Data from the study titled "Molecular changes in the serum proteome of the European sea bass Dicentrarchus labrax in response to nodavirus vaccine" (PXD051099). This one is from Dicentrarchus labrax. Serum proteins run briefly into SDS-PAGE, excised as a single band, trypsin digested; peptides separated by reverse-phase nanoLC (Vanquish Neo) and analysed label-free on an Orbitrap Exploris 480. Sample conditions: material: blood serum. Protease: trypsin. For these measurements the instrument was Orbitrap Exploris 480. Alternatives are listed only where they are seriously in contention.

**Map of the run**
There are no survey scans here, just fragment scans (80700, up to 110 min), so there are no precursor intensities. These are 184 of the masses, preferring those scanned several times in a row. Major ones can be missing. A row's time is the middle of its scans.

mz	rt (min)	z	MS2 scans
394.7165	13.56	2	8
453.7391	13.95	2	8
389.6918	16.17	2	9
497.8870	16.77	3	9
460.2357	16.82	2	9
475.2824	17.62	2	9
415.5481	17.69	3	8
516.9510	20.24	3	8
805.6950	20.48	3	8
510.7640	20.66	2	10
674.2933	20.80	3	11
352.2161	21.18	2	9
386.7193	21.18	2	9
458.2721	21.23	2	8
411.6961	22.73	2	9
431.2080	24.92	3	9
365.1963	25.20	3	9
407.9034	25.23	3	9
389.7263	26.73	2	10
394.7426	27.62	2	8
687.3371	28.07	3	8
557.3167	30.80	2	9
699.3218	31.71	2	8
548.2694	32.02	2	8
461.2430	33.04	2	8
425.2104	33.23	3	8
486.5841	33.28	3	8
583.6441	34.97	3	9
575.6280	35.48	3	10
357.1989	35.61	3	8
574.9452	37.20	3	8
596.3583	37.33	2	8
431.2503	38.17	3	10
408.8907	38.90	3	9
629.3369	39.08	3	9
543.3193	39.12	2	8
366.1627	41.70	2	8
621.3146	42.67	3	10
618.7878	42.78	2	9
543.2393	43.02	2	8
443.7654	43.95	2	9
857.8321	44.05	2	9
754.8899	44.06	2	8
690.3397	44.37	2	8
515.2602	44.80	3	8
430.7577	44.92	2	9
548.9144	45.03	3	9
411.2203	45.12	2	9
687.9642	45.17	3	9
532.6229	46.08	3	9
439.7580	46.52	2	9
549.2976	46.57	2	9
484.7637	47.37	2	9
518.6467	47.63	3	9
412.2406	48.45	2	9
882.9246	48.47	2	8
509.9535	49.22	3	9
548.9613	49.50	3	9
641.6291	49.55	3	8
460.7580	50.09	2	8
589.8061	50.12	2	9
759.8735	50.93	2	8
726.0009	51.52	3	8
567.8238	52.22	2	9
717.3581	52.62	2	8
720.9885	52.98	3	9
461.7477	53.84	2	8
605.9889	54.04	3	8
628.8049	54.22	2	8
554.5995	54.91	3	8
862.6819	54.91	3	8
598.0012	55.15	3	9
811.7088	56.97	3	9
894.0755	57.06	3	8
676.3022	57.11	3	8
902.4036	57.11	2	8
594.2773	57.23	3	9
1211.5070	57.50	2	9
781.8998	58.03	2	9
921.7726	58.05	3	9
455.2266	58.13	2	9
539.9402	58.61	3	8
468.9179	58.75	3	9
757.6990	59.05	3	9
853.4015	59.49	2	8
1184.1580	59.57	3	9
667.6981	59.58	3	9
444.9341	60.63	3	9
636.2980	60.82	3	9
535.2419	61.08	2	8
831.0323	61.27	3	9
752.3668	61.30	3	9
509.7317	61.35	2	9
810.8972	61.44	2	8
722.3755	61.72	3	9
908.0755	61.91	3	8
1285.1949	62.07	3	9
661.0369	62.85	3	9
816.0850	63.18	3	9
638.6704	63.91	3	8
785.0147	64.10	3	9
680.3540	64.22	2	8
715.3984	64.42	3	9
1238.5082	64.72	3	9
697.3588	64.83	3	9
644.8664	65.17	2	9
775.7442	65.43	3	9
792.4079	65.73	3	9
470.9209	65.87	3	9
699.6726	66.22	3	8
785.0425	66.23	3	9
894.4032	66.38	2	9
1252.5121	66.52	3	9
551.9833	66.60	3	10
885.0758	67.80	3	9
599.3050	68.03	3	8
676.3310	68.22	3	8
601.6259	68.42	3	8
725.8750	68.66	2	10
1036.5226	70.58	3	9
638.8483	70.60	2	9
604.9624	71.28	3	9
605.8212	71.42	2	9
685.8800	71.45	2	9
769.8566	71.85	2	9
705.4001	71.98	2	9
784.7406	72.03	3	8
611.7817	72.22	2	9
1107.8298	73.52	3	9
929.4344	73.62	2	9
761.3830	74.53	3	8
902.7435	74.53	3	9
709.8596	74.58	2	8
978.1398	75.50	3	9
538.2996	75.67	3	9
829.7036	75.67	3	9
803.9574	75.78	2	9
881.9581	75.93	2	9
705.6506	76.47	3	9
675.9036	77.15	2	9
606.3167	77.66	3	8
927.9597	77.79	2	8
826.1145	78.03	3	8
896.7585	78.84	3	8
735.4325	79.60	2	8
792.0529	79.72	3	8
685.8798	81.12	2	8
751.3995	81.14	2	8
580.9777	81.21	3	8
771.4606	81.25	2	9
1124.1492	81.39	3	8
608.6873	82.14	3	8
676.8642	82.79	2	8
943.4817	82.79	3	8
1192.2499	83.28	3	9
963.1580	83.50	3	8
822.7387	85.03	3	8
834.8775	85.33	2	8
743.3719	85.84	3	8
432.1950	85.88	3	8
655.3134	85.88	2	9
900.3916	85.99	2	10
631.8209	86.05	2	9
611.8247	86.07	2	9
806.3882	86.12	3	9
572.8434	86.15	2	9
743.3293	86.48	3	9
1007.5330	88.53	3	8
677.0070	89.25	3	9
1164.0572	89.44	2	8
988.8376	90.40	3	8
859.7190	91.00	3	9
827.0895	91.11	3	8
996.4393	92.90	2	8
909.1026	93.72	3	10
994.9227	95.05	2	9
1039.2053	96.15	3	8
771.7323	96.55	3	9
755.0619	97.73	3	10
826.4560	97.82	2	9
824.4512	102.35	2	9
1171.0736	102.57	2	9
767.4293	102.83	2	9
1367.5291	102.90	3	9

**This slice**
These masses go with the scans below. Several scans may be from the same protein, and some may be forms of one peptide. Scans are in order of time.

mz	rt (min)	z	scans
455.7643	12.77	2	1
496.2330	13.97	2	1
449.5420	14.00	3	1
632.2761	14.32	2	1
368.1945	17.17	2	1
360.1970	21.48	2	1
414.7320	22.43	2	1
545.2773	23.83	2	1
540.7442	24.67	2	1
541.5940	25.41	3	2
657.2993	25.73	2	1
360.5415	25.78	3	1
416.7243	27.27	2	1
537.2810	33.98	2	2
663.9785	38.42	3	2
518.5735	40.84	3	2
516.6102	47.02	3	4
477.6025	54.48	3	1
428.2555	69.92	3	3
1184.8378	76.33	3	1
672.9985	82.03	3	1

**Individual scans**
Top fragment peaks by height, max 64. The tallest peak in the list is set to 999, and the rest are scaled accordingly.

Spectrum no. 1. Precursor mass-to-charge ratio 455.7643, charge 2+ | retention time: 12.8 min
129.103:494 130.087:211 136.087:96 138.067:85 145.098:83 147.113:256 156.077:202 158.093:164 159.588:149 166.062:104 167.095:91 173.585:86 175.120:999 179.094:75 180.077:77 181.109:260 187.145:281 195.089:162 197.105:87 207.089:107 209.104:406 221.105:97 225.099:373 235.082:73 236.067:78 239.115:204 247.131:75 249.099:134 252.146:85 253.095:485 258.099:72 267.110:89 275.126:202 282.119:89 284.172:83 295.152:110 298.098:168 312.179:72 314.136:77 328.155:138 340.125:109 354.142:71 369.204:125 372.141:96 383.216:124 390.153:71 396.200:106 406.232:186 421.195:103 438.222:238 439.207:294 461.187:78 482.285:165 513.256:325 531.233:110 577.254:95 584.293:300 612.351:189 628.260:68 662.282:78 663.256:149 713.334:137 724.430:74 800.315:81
Putative peptide: VSNKVHAR
ID confidence: moderate, 75%
From: Apolipoprotein Ba (apoba, A0A8C4DSJ0), if the peptide is right
Labelled peaks: 158.093 (y1-NH3), 175.120 (y1), 383.216 (y3), 406.232 (y7^2), 482.285 (y4), 724.430 (y6)

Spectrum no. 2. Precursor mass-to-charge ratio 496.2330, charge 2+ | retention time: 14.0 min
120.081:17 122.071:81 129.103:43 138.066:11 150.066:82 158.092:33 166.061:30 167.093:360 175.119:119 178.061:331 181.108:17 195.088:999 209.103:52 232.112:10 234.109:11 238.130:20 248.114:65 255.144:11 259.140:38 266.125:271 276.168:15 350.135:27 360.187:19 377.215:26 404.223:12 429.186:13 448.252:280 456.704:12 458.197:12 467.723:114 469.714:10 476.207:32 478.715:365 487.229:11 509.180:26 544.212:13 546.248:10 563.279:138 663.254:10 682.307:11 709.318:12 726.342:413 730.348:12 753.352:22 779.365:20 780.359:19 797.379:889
Putative peptide: GHAYDATTR
ID confidence: very strong, 99%
From: Apolipoprotein Ba (apoba, A0A8C4DSJ0)
Labelled peaks: 158.092 (y1-NH3), 167.093 (a2), 175.119 (y1), 181.108 (internal HA-CO), 195.088 (b2), 209.103 (internal HA), 238.130 (a3), 248.114 (b3-H2O), 259.140 (y2-NH3), 266.125 (b3), 276.168 (y2), 350.135 (internal AYD), 360.187 (y3-NH3), 377.215 (y3), 429.186 (b4), 448.252 (y4), 467.723 (y8^2), 487.229 (prec-H2O^2), 544.212 (b5), 546.248 (y5-NH3), 563.279 (y5), 709.318 (y6-NH3), 726.342 (y6), 779.365 (y7-H2O), 780.359 (y7-NH3), 797.379 (y7)

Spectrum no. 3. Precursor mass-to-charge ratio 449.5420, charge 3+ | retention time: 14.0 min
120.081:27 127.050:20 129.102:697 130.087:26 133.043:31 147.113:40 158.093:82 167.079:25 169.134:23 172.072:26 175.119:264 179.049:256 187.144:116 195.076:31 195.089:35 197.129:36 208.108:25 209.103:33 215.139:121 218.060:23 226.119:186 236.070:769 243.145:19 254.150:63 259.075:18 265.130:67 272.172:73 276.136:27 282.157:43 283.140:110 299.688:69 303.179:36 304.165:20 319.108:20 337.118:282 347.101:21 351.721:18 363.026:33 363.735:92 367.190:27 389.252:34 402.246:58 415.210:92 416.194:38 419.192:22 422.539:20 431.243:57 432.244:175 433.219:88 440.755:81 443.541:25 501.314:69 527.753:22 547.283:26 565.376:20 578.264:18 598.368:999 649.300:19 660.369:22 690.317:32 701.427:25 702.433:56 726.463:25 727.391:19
Putative peptide: QM[Oxidation]NTENSHTLR
ID confidence: strong, 90%
From: Apolipoprotein Ba (apoba, A0A8C4DSJ0)
Labelled peaks: 158.093 (y1-NH3), 175.119 (y1), 259.075 (b2-NH3), 389.252 (y3), 443.541 (prec-H2O^3), 527.753 (y9-NH3^2), 727.391 (y6)

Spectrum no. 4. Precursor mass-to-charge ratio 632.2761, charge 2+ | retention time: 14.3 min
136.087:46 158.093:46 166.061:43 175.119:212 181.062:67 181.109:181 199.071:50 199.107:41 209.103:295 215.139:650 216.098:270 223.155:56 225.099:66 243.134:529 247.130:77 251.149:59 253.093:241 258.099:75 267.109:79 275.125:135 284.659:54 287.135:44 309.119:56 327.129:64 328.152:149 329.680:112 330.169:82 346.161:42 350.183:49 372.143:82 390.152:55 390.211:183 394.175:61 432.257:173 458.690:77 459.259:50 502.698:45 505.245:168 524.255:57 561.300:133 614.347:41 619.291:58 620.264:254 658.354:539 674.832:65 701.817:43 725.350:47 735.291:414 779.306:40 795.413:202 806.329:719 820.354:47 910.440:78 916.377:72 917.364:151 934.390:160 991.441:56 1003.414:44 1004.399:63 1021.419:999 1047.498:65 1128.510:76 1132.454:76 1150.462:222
Putative peptide: IESQADDDTNR
ID confidence: very strong, 99%
From: Apolipoprotein Ba (apoba, A0A8C4DSJ0)
Labelled peaks: 158.093 (y1-NH3), 175.119 (y1), 215.139 (a2), 216.098 (internal SQ), 243.134 (b2), 287.135 (internal SQA), 330.169 (b3), 390.211 (y3), 458.690 (y8-H2O^2), 502.698 (y9-NH3^2), 620.264 (y5), 735.291 (y6), 806.329 (y7), 916.377 (y8-H2O), 917.364 (y8-NH3), 934.390 (y8), 1003.414 (y9-H2O), 1004.399 (y9-NH3), 1021.419 (y9), 1132.454 (y10-H2O), 1150.462 (y10)

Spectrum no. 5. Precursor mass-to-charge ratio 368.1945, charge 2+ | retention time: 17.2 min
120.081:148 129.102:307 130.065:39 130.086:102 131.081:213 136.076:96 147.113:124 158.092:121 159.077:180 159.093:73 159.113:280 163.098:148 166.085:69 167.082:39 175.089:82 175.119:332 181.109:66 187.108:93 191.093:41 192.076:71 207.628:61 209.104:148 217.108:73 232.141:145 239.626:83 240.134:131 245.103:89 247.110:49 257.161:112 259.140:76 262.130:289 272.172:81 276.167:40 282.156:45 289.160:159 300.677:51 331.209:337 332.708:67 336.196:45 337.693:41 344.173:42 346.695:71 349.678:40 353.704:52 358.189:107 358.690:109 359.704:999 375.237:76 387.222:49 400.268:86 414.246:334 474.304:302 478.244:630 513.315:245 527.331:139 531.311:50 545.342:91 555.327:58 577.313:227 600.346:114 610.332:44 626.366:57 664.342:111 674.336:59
Putative peptide: ASVM[Oxidation]VGR
ID confidence: very strong, 99%
From: Apolipoprotein Ba (apoba, A0A8C4DSJ0)
Labelled peaks: 131.081 (a2), 158.092 (y1-NH3), 159.077 (b2), 175.119 (y1), 207.628 (y4-CH4SO^2), 232.141 (y2), 239.626 (y4^2), 240.134 (b3-H2O), 257.161 (y5-CH4SO^2), 289.160 (y5^2), 331.209 (y3), 336.196 (prec-CH4SO^2), 414.246 (y4-CH4SO), 478.244 (y4), 513.315 (y5-CH4SO), 577.313 (y5), 600.346 (y6-CH4SO), 664.342 (y6)

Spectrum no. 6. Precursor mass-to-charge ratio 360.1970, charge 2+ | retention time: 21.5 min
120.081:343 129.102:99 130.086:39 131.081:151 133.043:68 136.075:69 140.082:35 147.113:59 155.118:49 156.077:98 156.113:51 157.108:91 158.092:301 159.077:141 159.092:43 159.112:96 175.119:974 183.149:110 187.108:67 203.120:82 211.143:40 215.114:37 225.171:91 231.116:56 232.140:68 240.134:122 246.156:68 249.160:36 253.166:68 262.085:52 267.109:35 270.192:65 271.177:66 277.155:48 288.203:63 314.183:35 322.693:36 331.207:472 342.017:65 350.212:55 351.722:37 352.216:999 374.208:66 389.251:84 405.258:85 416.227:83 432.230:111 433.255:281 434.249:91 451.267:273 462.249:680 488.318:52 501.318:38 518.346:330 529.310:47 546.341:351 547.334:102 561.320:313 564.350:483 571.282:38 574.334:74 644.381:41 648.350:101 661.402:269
Compared with scan 5, this peptide measures about 16.00 Da lighter. Recurring here: that scan's b2, y1, y2 and y3. Shifted by that mass: scan 5's y4 to 462.249, y5 to 561.320, y6 to 648.350.
Putative peptide: ASVMVGR
ID confidence: very strong, 99%
From: Apolipoprotein Ba (apoba, A0A8C4DSJ0)
Labelled peaks: 131.081 (a2), 157.108 (y1-H2O), 158.092 (y1-NH3), 159.077 (b2), 175.119 (y1), 215.114 (y2-NH3), 232.140 (y2), 240.134 (b3-H2O), 314.183 (y3-NH3), 331.207 (y3), 462.249 (y4), 561.320 (y5), 648.350 (y6)

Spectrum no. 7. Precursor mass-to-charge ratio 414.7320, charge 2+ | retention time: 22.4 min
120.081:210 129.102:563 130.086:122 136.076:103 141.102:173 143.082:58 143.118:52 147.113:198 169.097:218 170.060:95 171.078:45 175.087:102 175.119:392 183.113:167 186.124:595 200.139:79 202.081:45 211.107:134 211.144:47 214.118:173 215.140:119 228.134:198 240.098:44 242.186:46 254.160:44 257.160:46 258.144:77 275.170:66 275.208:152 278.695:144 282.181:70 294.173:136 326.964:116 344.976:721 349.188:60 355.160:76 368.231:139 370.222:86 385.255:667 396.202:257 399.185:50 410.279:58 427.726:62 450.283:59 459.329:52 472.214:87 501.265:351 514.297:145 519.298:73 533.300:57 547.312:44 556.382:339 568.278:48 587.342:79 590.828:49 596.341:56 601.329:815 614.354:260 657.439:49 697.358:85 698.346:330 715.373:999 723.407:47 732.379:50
Putative peptide: INSEPLR
ID confidence: very strong, 99%
From: Apolipoprotein Ba (apoba, A0A8C4DSJ0)
Labelled peaks: 175.119 (y1), 200.139 (a2), 211.107 (b2-NH3), 228.134 (b2), 349.188 (y6-H2O^2), 368.231 (y3-NH3), 385.255 (y3), 514.297 (y4), 601.329 (y5), 697.358 (y6-H2O), 698.346 (y6-NH3), 715.373 (y6)

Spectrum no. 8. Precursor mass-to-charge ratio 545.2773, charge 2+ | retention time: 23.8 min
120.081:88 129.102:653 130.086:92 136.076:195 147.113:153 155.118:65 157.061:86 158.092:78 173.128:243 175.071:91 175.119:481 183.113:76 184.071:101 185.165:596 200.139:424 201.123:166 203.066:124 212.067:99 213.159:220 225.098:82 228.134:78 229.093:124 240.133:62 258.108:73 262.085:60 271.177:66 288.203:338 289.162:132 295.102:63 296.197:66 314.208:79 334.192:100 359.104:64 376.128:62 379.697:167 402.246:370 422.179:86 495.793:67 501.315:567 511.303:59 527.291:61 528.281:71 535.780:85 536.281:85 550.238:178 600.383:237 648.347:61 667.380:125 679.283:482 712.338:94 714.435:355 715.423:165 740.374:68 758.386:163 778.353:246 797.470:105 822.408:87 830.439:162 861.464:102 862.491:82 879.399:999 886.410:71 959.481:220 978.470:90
Putative peptide: NNM[Oxidation]NVVLNR
ID confidence: very strong, 99%
From: Apolipoprotein Ba (apoba, A0A8C4DSJ0)
Labelled peaks: 158.092 (y1-NH3), 175.119 (y1), 212.067 (b2-NH3), 229.093 (b2), 289.162 (y2), 359.104 (b3-NH3), 376.128 (b3), 402.246 (y3), 501.315 (y4), 600.383 (y5), 861.464 (y7)

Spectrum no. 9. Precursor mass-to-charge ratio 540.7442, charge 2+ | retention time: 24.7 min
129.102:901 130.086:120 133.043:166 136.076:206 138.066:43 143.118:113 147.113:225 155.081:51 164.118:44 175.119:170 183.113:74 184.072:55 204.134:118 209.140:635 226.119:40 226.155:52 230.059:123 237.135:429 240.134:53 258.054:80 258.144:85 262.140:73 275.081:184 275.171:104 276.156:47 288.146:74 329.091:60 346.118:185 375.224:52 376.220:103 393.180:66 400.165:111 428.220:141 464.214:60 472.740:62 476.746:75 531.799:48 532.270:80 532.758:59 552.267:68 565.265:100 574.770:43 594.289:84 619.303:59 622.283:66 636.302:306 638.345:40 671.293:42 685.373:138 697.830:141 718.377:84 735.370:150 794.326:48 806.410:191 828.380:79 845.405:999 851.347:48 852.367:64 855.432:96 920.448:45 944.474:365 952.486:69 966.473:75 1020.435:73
Putative peptide: C[Carbamidomethyl]NAVATAMDK
ID confidence: very strong, 99%
From: Apolipoprotein Ba (apoba, A0A8C4DSJ0)
Labelled peaks: 129.102 (y1-H2O), 130.086 (y1-NH3), 133.043 (a1), 147.113 (y1), 258.054 (b2-NH3), 262.140 (y2), 275.081 (b2), 329.091 (b3-NH3), 346.118 (b3), 393.180 (y3), 464.214 (y4), 565.265 (y5), 636.302 (y6), 735.370 (y7), 806.410 (y8), 920.448 (y9)

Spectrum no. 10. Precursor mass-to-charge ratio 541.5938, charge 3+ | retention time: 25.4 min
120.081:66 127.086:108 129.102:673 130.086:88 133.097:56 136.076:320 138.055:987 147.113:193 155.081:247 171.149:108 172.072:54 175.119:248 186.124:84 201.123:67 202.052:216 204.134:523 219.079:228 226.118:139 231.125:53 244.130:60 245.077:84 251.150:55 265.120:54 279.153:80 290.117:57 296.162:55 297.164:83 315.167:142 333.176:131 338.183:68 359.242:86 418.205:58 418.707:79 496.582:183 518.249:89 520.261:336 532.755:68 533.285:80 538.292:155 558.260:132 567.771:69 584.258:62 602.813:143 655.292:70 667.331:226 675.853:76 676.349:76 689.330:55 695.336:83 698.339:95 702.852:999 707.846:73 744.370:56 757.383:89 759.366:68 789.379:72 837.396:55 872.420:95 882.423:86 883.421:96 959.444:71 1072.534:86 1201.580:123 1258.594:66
Putative peptide: AM[Oxidation]AEESRGELSIEGK
ID confidence: very strong, 99%
From: Apolipoprotein Ba (apoba, A0A8C4DSJ0)
Labelled peaks: 129.102 (y1-H2O), 130.086 (y1-NH3), 147.113 (y1), 155.081 (b2-CH4SO), 186.124 (y2-H2O), 204.134 (y2), 219.079 (b2), 226.118 (b3-CH4SO), 290.117 (b3), 315.167 (y3-H2O), 333.176 (y3), 520.261 (prec-CH4SO^3), 533.285 (y5), 538.292 (y10^2), 602.813 (y11^2), 667.331 (y12^2), 702.852 (y13^2)

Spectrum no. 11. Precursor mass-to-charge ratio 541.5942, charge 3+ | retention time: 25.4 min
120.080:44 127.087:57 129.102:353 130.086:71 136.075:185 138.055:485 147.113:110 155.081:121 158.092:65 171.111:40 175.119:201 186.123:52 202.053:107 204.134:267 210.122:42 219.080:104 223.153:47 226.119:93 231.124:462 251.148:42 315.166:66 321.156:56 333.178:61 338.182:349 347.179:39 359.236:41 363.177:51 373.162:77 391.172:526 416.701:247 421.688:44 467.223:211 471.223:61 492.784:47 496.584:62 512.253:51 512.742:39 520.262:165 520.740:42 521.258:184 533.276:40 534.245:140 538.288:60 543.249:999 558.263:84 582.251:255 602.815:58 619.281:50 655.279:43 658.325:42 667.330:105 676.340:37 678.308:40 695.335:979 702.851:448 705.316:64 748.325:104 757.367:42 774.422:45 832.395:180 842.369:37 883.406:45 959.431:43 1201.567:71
Same precursor as scan 10 and at about the same time. Shared peaks include scan 10's b2, y1, y2, y3, y10^2, y11^2, y12^2 and y13^2.
Putative peptide: AM[Oxidation]AEESRGELSIEGK
ID confidence: strong, 90%
From: Apolipoprotein Ba (apoba, A0A8C4DSJ0)
Labelled peaks: 129.102 (y1-H2O), 130.086 (y1-NH3), 147.113 (y1), 155.081 (b2-CH4SO), 186.123 (y2-H2O), 204.134 (y2), 219.080 (b2), 226.119 (b3-CH4SO), 315.166 (y3-H2O), 333.178 (y3), 520.262 (prec-CH4SO^3), 538.288 (y10^2), 602.815 (y11^2), 658.325 (y12-H2O^2), 667.330 (y12^2), 702.851 (y13^2)

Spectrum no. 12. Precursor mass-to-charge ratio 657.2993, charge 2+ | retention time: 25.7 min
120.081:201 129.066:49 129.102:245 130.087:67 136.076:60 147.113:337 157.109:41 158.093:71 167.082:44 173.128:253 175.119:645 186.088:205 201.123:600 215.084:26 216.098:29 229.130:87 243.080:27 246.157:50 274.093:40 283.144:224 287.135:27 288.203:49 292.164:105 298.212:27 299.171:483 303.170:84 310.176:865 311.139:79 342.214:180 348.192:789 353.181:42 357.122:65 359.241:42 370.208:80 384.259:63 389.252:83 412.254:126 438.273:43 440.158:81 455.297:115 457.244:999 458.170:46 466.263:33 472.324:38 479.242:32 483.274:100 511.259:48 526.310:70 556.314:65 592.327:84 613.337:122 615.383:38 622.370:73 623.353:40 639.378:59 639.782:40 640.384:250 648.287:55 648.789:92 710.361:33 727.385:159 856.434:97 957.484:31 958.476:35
Compared with scan 3, this peptide measures about 33.02 Da lighter. Shared peaks include scan 3's y1, y3 and y6.
Putative peptide: [Gln->pyro-Glu]-QMNTENSHTLR
ID confidence: very strong, 99%
From: Apolipoprotein Ba (apoba, A0A8C4DSJ0)
Labelled peaks: 157.109 (y1-H2O), 158.093 (y1-NH3), 175.119 (y1), 215.084 (a2), 243.080 (b2), 288.203 (y2), 357.122 (b3), 389.252 (y3), 440.158 (b4-H2O), 458.170 (b4), 479.242 (y8^2), 526.310 (y4), 613.337 (y5), 648.287 (prec-H2O^2), 648.789 (prec-NH3^2), 710.361 (y6-NH3), 727.385 (y6), 856.434 (y7), 957.484 (y8)

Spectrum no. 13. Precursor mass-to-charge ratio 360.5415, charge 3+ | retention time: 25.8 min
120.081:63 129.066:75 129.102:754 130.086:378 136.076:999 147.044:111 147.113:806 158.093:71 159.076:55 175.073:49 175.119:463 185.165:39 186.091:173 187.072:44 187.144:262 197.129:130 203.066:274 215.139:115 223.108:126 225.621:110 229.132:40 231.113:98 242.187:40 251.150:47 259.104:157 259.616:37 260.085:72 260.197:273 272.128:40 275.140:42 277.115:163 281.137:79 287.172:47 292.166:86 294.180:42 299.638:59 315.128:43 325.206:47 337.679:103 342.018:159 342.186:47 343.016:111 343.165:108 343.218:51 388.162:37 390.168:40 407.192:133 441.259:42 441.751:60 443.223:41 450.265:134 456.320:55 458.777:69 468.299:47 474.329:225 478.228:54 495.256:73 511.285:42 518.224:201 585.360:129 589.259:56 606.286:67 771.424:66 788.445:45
Putative peptide: YKDAQLTLK
ID confidence: very strong, 99%
From: Apolipoprotein Ba (apoba, A0A8C4DSJ0)
Labelled peaks: 129.102 (y1-H2O), 130.086 (y1-NH3), 136.076 (imm(Y)), 147.113 (y1), 159.076 (internal DA-CO), 187.072 (internal DA), 187.144 (internal LT-CO), 197.129 (internal LT-H2O), 215.139 (internal LT), 242.187 (y2-H2O), 260.197 (y2), 275.140 (b2-NH3), 292.166 (b2), 315.128 (internal DAQ), 390.168 (b3-NH3), 407.192 (b3), 443.223 (internal KDAQ), 450.265 (y8-NH3^2), 456.320 (y4-H2O), 458.777 (y8^2), 474.329 (y4), 478.228 (b4), 585.360 (y5-NH3), 589.259 (b5-NH3), 606.286 (b5), 771.424 (y7-NH3), 788.445 (y7)

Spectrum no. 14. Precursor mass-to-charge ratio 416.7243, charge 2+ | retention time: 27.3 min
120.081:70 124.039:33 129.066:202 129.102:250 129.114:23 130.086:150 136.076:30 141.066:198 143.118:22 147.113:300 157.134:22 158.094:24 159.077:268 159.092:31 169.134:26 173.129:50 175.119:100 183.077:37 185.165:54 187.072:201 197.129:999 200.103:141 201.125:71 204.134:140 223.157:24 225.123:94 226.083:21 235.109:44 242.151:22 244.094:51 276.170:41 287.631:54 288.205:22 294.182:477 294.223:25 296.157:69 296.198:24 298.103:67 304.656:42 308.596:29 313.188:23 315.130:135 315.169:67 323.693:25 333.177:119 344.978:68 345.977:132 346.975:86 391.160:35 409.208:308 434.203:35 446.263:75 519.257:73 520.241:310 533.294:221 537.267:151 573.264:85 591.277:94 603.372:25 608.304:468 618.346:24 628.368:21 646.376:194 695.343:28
Compared with scan 10, this peptide measures about 790.33 Da lighter. Shared peaks include that scan's y1, y2, y3 and y5.
Putative peptide: GELSIEGK
ID confidence: very strong, 99%
From: Apolipoprotein Ba (apoba, A0A8C4DSJ0)
Labelled peaks: 129.102 (y1-H2O), 130.086 (y1-NH3), 147.113 (y1), 159.077 (a2), 187.072 (b2), 204.134 (y2), 315.169 (y3-H2O), 323.693 (y6^2), 333.177 (y3), 446.263 (y4), 533.294 (y5), 628.368 (y6-H2O), 646.376 (y6)

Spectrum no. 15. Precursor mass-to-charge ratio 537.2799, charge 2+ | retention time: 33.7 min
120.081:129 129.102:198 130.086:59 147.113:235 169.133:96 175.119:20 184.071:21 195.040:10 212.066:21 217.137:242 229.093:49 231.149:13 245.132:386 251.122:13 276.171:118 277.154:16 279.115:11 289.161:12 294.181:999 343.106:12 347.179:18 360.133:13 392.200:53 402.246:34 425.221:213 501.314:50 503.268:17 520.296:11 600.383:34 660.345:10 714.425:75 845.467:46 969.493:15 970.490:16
Relative to scan 8, the neutral mass is about 15.99 Da lighter. The peaks in common include scan 8's b2, y1, y2, y3, y4 and y5. Shifted by that mass: scan 8's b3 to 360.133, y7 to 845.467.
Putative peptide: NNMNVVLNR
ID confidence: strong, 90%
From: Apolipoprotein Ba (apoba, A0A8C4DSJ0)
Labelled peaks: 175.119 (y1), 212.066 (b2-NH3), 229.093 (b2), 289.161 (y2), 343.106 (b3-NH3), 360.133 (b3), 402.246 (y3), 501.314 (y4), 600.383 (y5), 714.425 (y6), 845.467 (y7)

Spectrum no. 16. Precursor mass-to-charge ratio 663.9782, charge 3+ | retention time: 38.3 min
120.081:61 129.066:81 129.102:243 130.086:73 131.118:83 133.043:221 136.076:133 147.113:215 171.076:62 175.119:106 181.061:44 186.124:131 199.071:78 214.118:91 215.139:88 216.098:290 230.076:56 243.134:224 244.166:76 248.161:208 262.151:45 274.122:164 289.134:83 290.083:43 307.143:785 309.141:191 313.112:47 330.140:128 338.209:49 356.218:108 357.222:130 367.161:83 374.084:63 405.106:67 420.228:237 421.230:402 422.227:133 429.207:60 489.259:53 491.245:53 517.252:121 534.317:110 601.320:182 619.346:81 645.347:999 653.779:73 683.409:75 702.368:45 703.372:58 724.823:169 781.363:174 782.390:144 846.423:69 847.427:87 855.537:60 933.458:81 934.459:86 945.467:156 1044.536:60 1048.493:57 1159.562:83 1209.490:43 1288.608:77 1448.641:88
Putative peptide: TNNVIC[Carbamidomethyl]EDVYYKQDTK
ID confidence: very strong, 99%
From: Apolipoprotein Ba (apoba, A0A8C4DSJ0)
Labelled peaks: 129.102 (y1-H2O), 130.086 (y1-NH3), 133.043 (imm(C(cam))), 136.076 (imm(Y)), 147.113 (y1), 199.071 (b2-NH3), 216.098 (b2), 248.161 (y2), 313.112 (b3-NH3), 330.140 (b3), 405.106 (internal C[Carbamidomethyl]ED), 429.207 (b4), 491.245 (y4), 619.346 (y5), 724.823 (y11^2), 781.363 (y12^2), 945.467 (y7), 1044.536 (y8), 1159.562 (y9), 1288.608 (y10), 1448.641 (y11)

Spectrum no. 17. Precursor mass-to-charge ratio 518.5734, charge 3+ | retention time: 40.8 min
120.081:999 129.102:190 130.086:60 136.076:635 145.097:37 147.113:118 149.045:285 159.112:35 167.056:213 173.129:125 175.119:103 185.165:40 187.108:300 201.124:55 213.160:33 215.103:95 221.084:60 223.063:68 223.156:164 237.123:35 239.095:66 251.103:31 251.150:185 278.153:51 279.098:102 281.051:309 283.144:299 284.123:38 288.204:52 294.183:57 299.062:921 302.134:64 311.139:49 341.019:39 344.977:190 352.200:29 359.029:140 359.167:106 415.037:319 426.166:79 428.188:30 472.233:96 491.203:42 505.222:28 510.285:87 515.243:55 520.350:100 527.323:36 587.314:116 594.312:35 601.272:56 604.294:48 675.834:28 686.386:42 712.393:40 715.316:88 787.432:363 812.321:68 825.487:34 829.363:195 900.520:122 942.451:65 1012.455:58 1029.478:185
Putative peptide: FYDVSLNNEGHMK
ID confidence: very strong, 99%
From: Apolipoprotein Ba (apoba, A0A8C4DSJ0)
Labelled peaks: 120.081 (imm(F)), 129.102 (y1-H2O), 130.086 (y1-NH3), 136.076 (imm(Y)), 147.113 (y1), 278.153 (y2), 283.144 (a2), 284.123 (internal DVS-H2O), 302.134 (internal DVS), 311.139 (b2), 426.166 (b3), 472.233 (y4), 515.243 (y9^2), 601.272 (y5), 715.316 (y6), 829.363 (y7), 942.451 (y8), 1012.455 (y9-NH3), 1029.478 (y9)
Probable co-eluting peptide: HLTVPVSER/2 at m/z 519.29, with 175.119 (y1), 251.150 (b2), 352.200 (b3), 587.314 (y5), 686.386 (y6), 787.432 (y7), 900.520 (y8)

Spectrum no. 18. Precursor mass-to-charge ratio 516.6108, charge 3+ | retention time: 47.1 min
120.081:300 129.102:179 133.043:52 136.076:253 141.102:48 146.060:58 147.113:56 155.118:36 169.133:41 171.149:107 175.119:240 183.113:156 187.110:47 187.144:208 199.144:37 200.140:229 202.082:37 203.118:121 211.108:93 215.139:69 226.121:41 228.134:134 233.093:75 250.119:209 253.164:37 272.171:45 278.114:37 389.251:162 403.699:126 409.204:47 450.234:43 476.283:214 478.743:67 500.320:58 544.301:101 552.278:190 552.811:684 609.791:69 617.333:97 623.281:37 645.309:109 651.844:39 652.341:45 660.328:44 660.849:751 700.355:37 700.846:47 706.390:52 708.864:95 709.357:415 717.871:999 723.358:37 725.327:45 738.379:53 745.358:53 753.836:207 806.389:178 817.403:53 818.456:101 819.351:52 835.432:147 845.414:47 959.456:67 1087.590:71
Putative peptide: INSEPLRFDSTIR
ID confidence: very strong, 99%
From: Apolipoprotein Ba (apoba, A0A8C4DSJ0)
Labelled peaks: 120.081 (imm(F)), 175.119 (y1), 187.144 (internal TI-CO), 200.140 (a2), 202.082 (internal NS), 211.108 (b2-NH3), 215.139 (internal TI), 228.134 (b2), 389.251 (y3), 476.283 (y4), 544.301 (y9-NH3^2), 552.811 (y9^2), 617.333 (y10^2), 651.844 (y11-H2O^2), 652.341 (y11-NH3^2), 660.849 (y11^2), 708.864 (y12-H2O^2), 709.357 (y12-NH3^2), 717.871 (y12^2), 738.379 (y6), 1087.590 (y9-NH3)

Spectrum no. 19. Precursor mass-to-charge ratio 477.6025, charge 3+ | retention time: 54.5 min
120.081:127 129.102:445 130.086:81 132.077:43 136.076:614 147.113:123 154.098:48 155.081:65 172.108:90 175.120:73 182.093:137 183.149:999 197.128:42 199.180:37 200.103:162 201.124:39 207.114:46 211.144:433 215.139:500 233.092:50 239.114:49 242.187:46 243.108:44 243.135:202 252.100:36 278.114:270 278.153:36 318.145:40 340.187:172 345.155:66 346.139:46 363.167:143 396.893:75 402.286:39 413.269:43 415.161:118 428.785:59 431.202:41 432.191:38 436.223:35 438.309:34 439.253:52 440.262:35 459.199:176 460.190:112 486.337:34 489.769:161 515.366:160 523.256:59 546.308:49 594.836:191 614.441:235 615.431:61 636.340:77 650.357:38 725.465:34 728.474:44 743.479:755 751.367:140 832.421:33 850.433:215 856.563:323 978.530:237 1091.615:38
Putative peptide: LEPIKVDLSGTMK
ID confidence: very strong, 99%
From: Apolipoprotein Ba (apoba, A0A8C4DSJ0)
Labelled peaks: 129.102 (y1-H2O), 130.086 (y1-NH3), 147.113 (y1), 215.139 (a2), 243.135 (b2), 278.153 (y2), 340.187 (b3), 396.893 (y11^3), 436.223 (y4), 438.309 (internal PIKV), 489.769 (y9^2), 523.256 (y5), 546.308 (y10^2), 594.836 (y11^2), 636.340 (y6), 650.357 (y12-H2O^2), 751.367 (y7), 832.421 (y8-H2O), 850.433 (y8), 978.530 (y9), 1091.615 (y10)

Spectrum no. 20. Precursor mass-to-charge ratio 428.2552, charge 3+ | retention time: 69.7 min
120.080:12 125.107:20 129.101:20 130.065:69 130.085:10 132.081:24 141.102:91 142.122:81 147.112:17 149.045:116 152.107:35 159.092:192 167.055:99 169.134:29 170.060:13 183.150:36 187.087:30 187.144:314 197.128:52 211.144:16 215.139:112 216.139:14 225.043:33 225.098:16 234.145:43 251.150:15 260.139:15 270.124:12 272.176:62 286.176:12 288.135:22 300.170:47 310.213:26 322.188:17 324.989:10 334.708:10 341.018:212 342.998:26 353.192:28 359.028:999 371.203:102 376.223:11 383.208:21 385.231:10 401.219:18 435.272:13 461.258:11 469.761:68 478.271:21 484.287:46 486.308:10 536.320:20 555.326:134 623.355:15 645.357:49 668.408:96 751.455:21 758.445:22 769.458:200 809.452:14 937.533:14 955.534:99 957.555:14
Putative peptide: LTLWTLALHSK
ID confidence: very strong, 99%
From: Apolipoprotein Ba (apoba, A0A8C4DSJ0)
Labelled peaks: 129.101 (y1-H2O), 130.085 (y1-NH3), 147.112 (y1), 159.092 (imm(W)), 187.144 (a2), 197.128 (b2-H2O), 215.139 (b2), 225.098 (internal HS), 234.145 (y2), 251.150 (internal LH), 260.139 (internal WT-CO), 270.124 (internal WT-H2O), 272.176 (internal LW-CO), 286.176 (internal TLA), 288.135 (internal WT), 300.170 (internal LW), 310.213 (b3-H2O), 322.188 (internal ALH), 334.708 (y6^2), 353.192 (y3-H2O), 371.203 (y3), 376.223 (y7-H2O^2), 383.208 (internal TLW-H2O), 385.231 (y7^2), 401.219 (internal TLW), 435.272 (internal LALH), 469.761 (y8-NH3^2), 478.271 (y8^2), 484.287 (y4), 555.326 (y5), 668.408 (y6), 769.458 (y7), 937.533 (y8-H2O), 955.534 (y8)

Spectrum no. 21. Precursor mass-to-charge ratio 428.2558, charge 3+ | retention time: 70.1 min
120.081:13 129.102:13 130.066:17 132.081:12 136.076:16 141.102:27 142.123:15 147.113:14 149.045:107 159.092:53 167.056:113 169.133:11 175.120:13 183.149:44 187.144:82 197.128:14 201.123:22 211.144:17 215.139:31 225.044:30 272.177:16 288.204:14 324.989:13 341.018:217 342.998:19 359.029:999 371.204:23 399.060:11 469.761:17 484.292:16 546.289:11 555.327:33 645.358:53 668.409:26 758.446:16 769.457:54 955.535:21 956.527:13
Same precursor as scan 20 and at about the same time. Shared peaks include scan 20's b2, y1, y3, y4, y5, y6, y7 and y8.
Putative peptide: LTLWTLALHSK
ID confidence: very strong, 99%
From: Apolipoprotein Ba (apoba, A0A8C4DSJ0)
Labelled peaks: 129.102 (y1-H2O), 147.113 (y1), 159.092 (imm(W)), 187.144 (a2), 197.128 (b2-H2O), 215.139 (b2), 371.204 (y3), 469.761 (y8-NH3^2), 484.292 (y4), 555.327 (y5), 668.409 (y6), 769.457 (y7), 955.535 (y8)

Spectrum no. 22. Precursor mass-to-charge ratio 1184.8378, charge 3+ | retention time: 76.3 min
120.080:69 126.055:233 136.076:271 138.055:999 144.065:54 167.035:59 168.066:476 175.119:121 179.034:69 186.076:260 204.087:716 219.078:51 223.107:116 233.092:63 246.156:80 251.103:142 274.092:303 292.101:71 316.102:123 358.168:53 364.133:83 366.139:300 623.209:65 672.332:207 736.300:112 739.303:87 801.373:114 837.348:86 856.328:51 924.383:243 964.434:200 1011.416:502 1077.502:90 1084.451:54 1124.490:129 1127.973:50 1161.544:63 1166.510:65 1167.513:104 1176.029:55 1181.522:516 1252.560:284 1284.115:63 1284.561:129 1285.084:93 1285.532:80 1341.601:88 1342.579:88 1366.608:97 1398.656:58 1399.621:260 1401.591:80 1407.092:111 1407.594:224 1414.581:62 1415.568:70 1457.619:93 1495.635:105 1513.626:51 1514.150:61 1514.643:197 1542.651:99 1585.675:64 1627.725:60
Putative peptide: YSMSGNVMDAQLSHNC[Carbamidomethyl]ELDFAGLSSTSNC[Carbamidomethyl]EAR isolated at M+1
ID confidence: strong, 95%
From: Apolipoprotein Ba (apoba, A0A8C4DSJ0)
Labelled peaks: 120.080 (imm(F)), 136.076 (imm(Y)), 175.119 (y1), 223.107 (a2), 233.092 (b2-H2O), 246.156 (y2), 251.103 (b2), 358.168 (y3-NH3), 364.133 (b3-H2O), 623.209 (b6-NH3), 736.300 (y6), 739.303 (b7), 837.348 (y7), 924.383 (y8), 1011.416 (y9), 1084.451 (y19^2), 1124.490 (y10), 1127.973 (y20^2), 1181.522 (y11), 1252.560 (y12), 1341.601 (y24^2), 1399.621 (y13), 1407.092 (y25^2), 1407.594 (y25^2 M+1), 1513.626 (y27^2), 1514.643 (y14), 1585.675 (y29^2), 1627.725 (y15)

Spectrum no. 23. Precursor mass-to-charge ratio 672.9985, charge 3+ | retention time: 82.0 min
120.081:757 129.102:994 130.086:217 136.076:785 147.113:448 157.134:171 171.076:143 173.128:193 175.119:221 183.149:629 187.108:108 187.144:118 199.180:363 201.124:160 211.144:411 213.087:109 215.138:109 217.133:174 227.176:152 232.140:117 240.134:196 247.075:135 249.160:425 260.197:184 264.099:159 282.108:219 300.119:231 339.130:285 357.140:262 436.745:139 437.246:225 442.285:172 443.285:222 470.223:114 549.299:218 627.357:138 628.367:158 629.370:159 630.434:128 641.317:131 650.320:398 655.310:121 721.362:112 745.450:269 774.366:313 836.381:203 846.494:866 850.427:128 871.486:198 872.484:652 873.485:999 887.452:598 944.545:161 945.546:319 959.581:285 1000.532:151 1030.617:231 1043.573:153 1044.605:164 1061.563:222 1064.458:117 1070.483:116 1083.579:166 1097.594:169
Putative peptide: VDIKPFVM[Oxidation]SFDMTNDLK isolated at M+1
ID confidence: moderate, 80%
From: Apolipoprotein Ba (apoba, A0A8C4DSJ0), if the peptide is right
Labelled peaks: 120.081 (imm(F)), 129.102 (y1-H2O), 130.086 (y1-NH3), 147.113 (y1), 187.108 (a2), 260.197 (y2), 721.362 (y6), 836.381 (y7), 1070.483 (y9)

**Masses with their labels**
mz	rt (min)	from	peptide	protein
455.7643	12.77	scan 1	VSNKVHAR (uncertain)	apoba, if the peptide is right
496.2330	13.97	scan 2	GHAYDATTR	apoba
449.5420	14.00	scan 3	QM[Oxidation]NTENSHTLR	apoba
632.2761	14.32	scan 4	IESQADDDTNR	apoba
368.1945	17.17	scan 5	ASVM[Oxidation]VGR	apoba
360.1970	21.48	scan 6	ASVMVGR	apoba
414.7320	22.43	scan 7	INSEPLR	apoba
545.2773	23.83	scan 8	NNM[Oxidation]NVVLNR	apoba
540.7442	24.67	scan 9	C[Carbamidomethyl]NAVATAMDK	apoba
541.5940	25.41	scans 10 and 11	AM[Oxidation]AEESRGELSIEGK	apoba
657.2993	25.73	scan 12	[Gln->pyro-Glu]-QMNTENSHTLR	apoba
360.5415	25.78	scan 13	YKDAQLTLK	apoba
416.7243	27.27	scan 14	GELSIEGK	apoba
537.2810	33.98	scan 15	NNMNVVLNR	apoba
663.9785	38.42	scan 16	TNNVIC[Carbamidomethyl]EDVYYKQDTK	apoba
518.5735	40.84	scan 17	FYDVSLNNEGHMK	apoba
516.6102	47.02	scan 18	INSEPLRFDSTIR	apoba
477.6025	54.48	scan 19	LEPIKVDLSGTMK	apoba
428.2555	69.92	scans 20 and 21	LTLWTLALHSK	apoba
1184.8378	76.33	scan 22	YSMSGNVMDAQLSHNC[Carbamidomethyl]ELDFAGLSSTSNC[Carbamidomethyl]EAR isolated at M+1	apoba
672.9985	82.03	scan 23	VDIKPFVM[Oxidation]SFDMTNDLK isolated at M+1 (uncertain)	apoba, if the peptide is right

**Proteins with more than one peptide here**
- Scans 2, 3, 4, 5, 6, 7, 8, 9, 10, 11, 12, 13, 14, 15, 16, 17, 18, 19, 20, 21 and 22: 16 peptides of Apolipoprotein Ba (apoba, A0A8C4DSJ0). These scans cover residues 1541-1559, 1578-1588, 1622-1628, 1667-1681, 1695-1712, 1727-1764, 1782-1807 and 1833-1877 of its 4412 residues. Scans 1 and 23 may belong here too.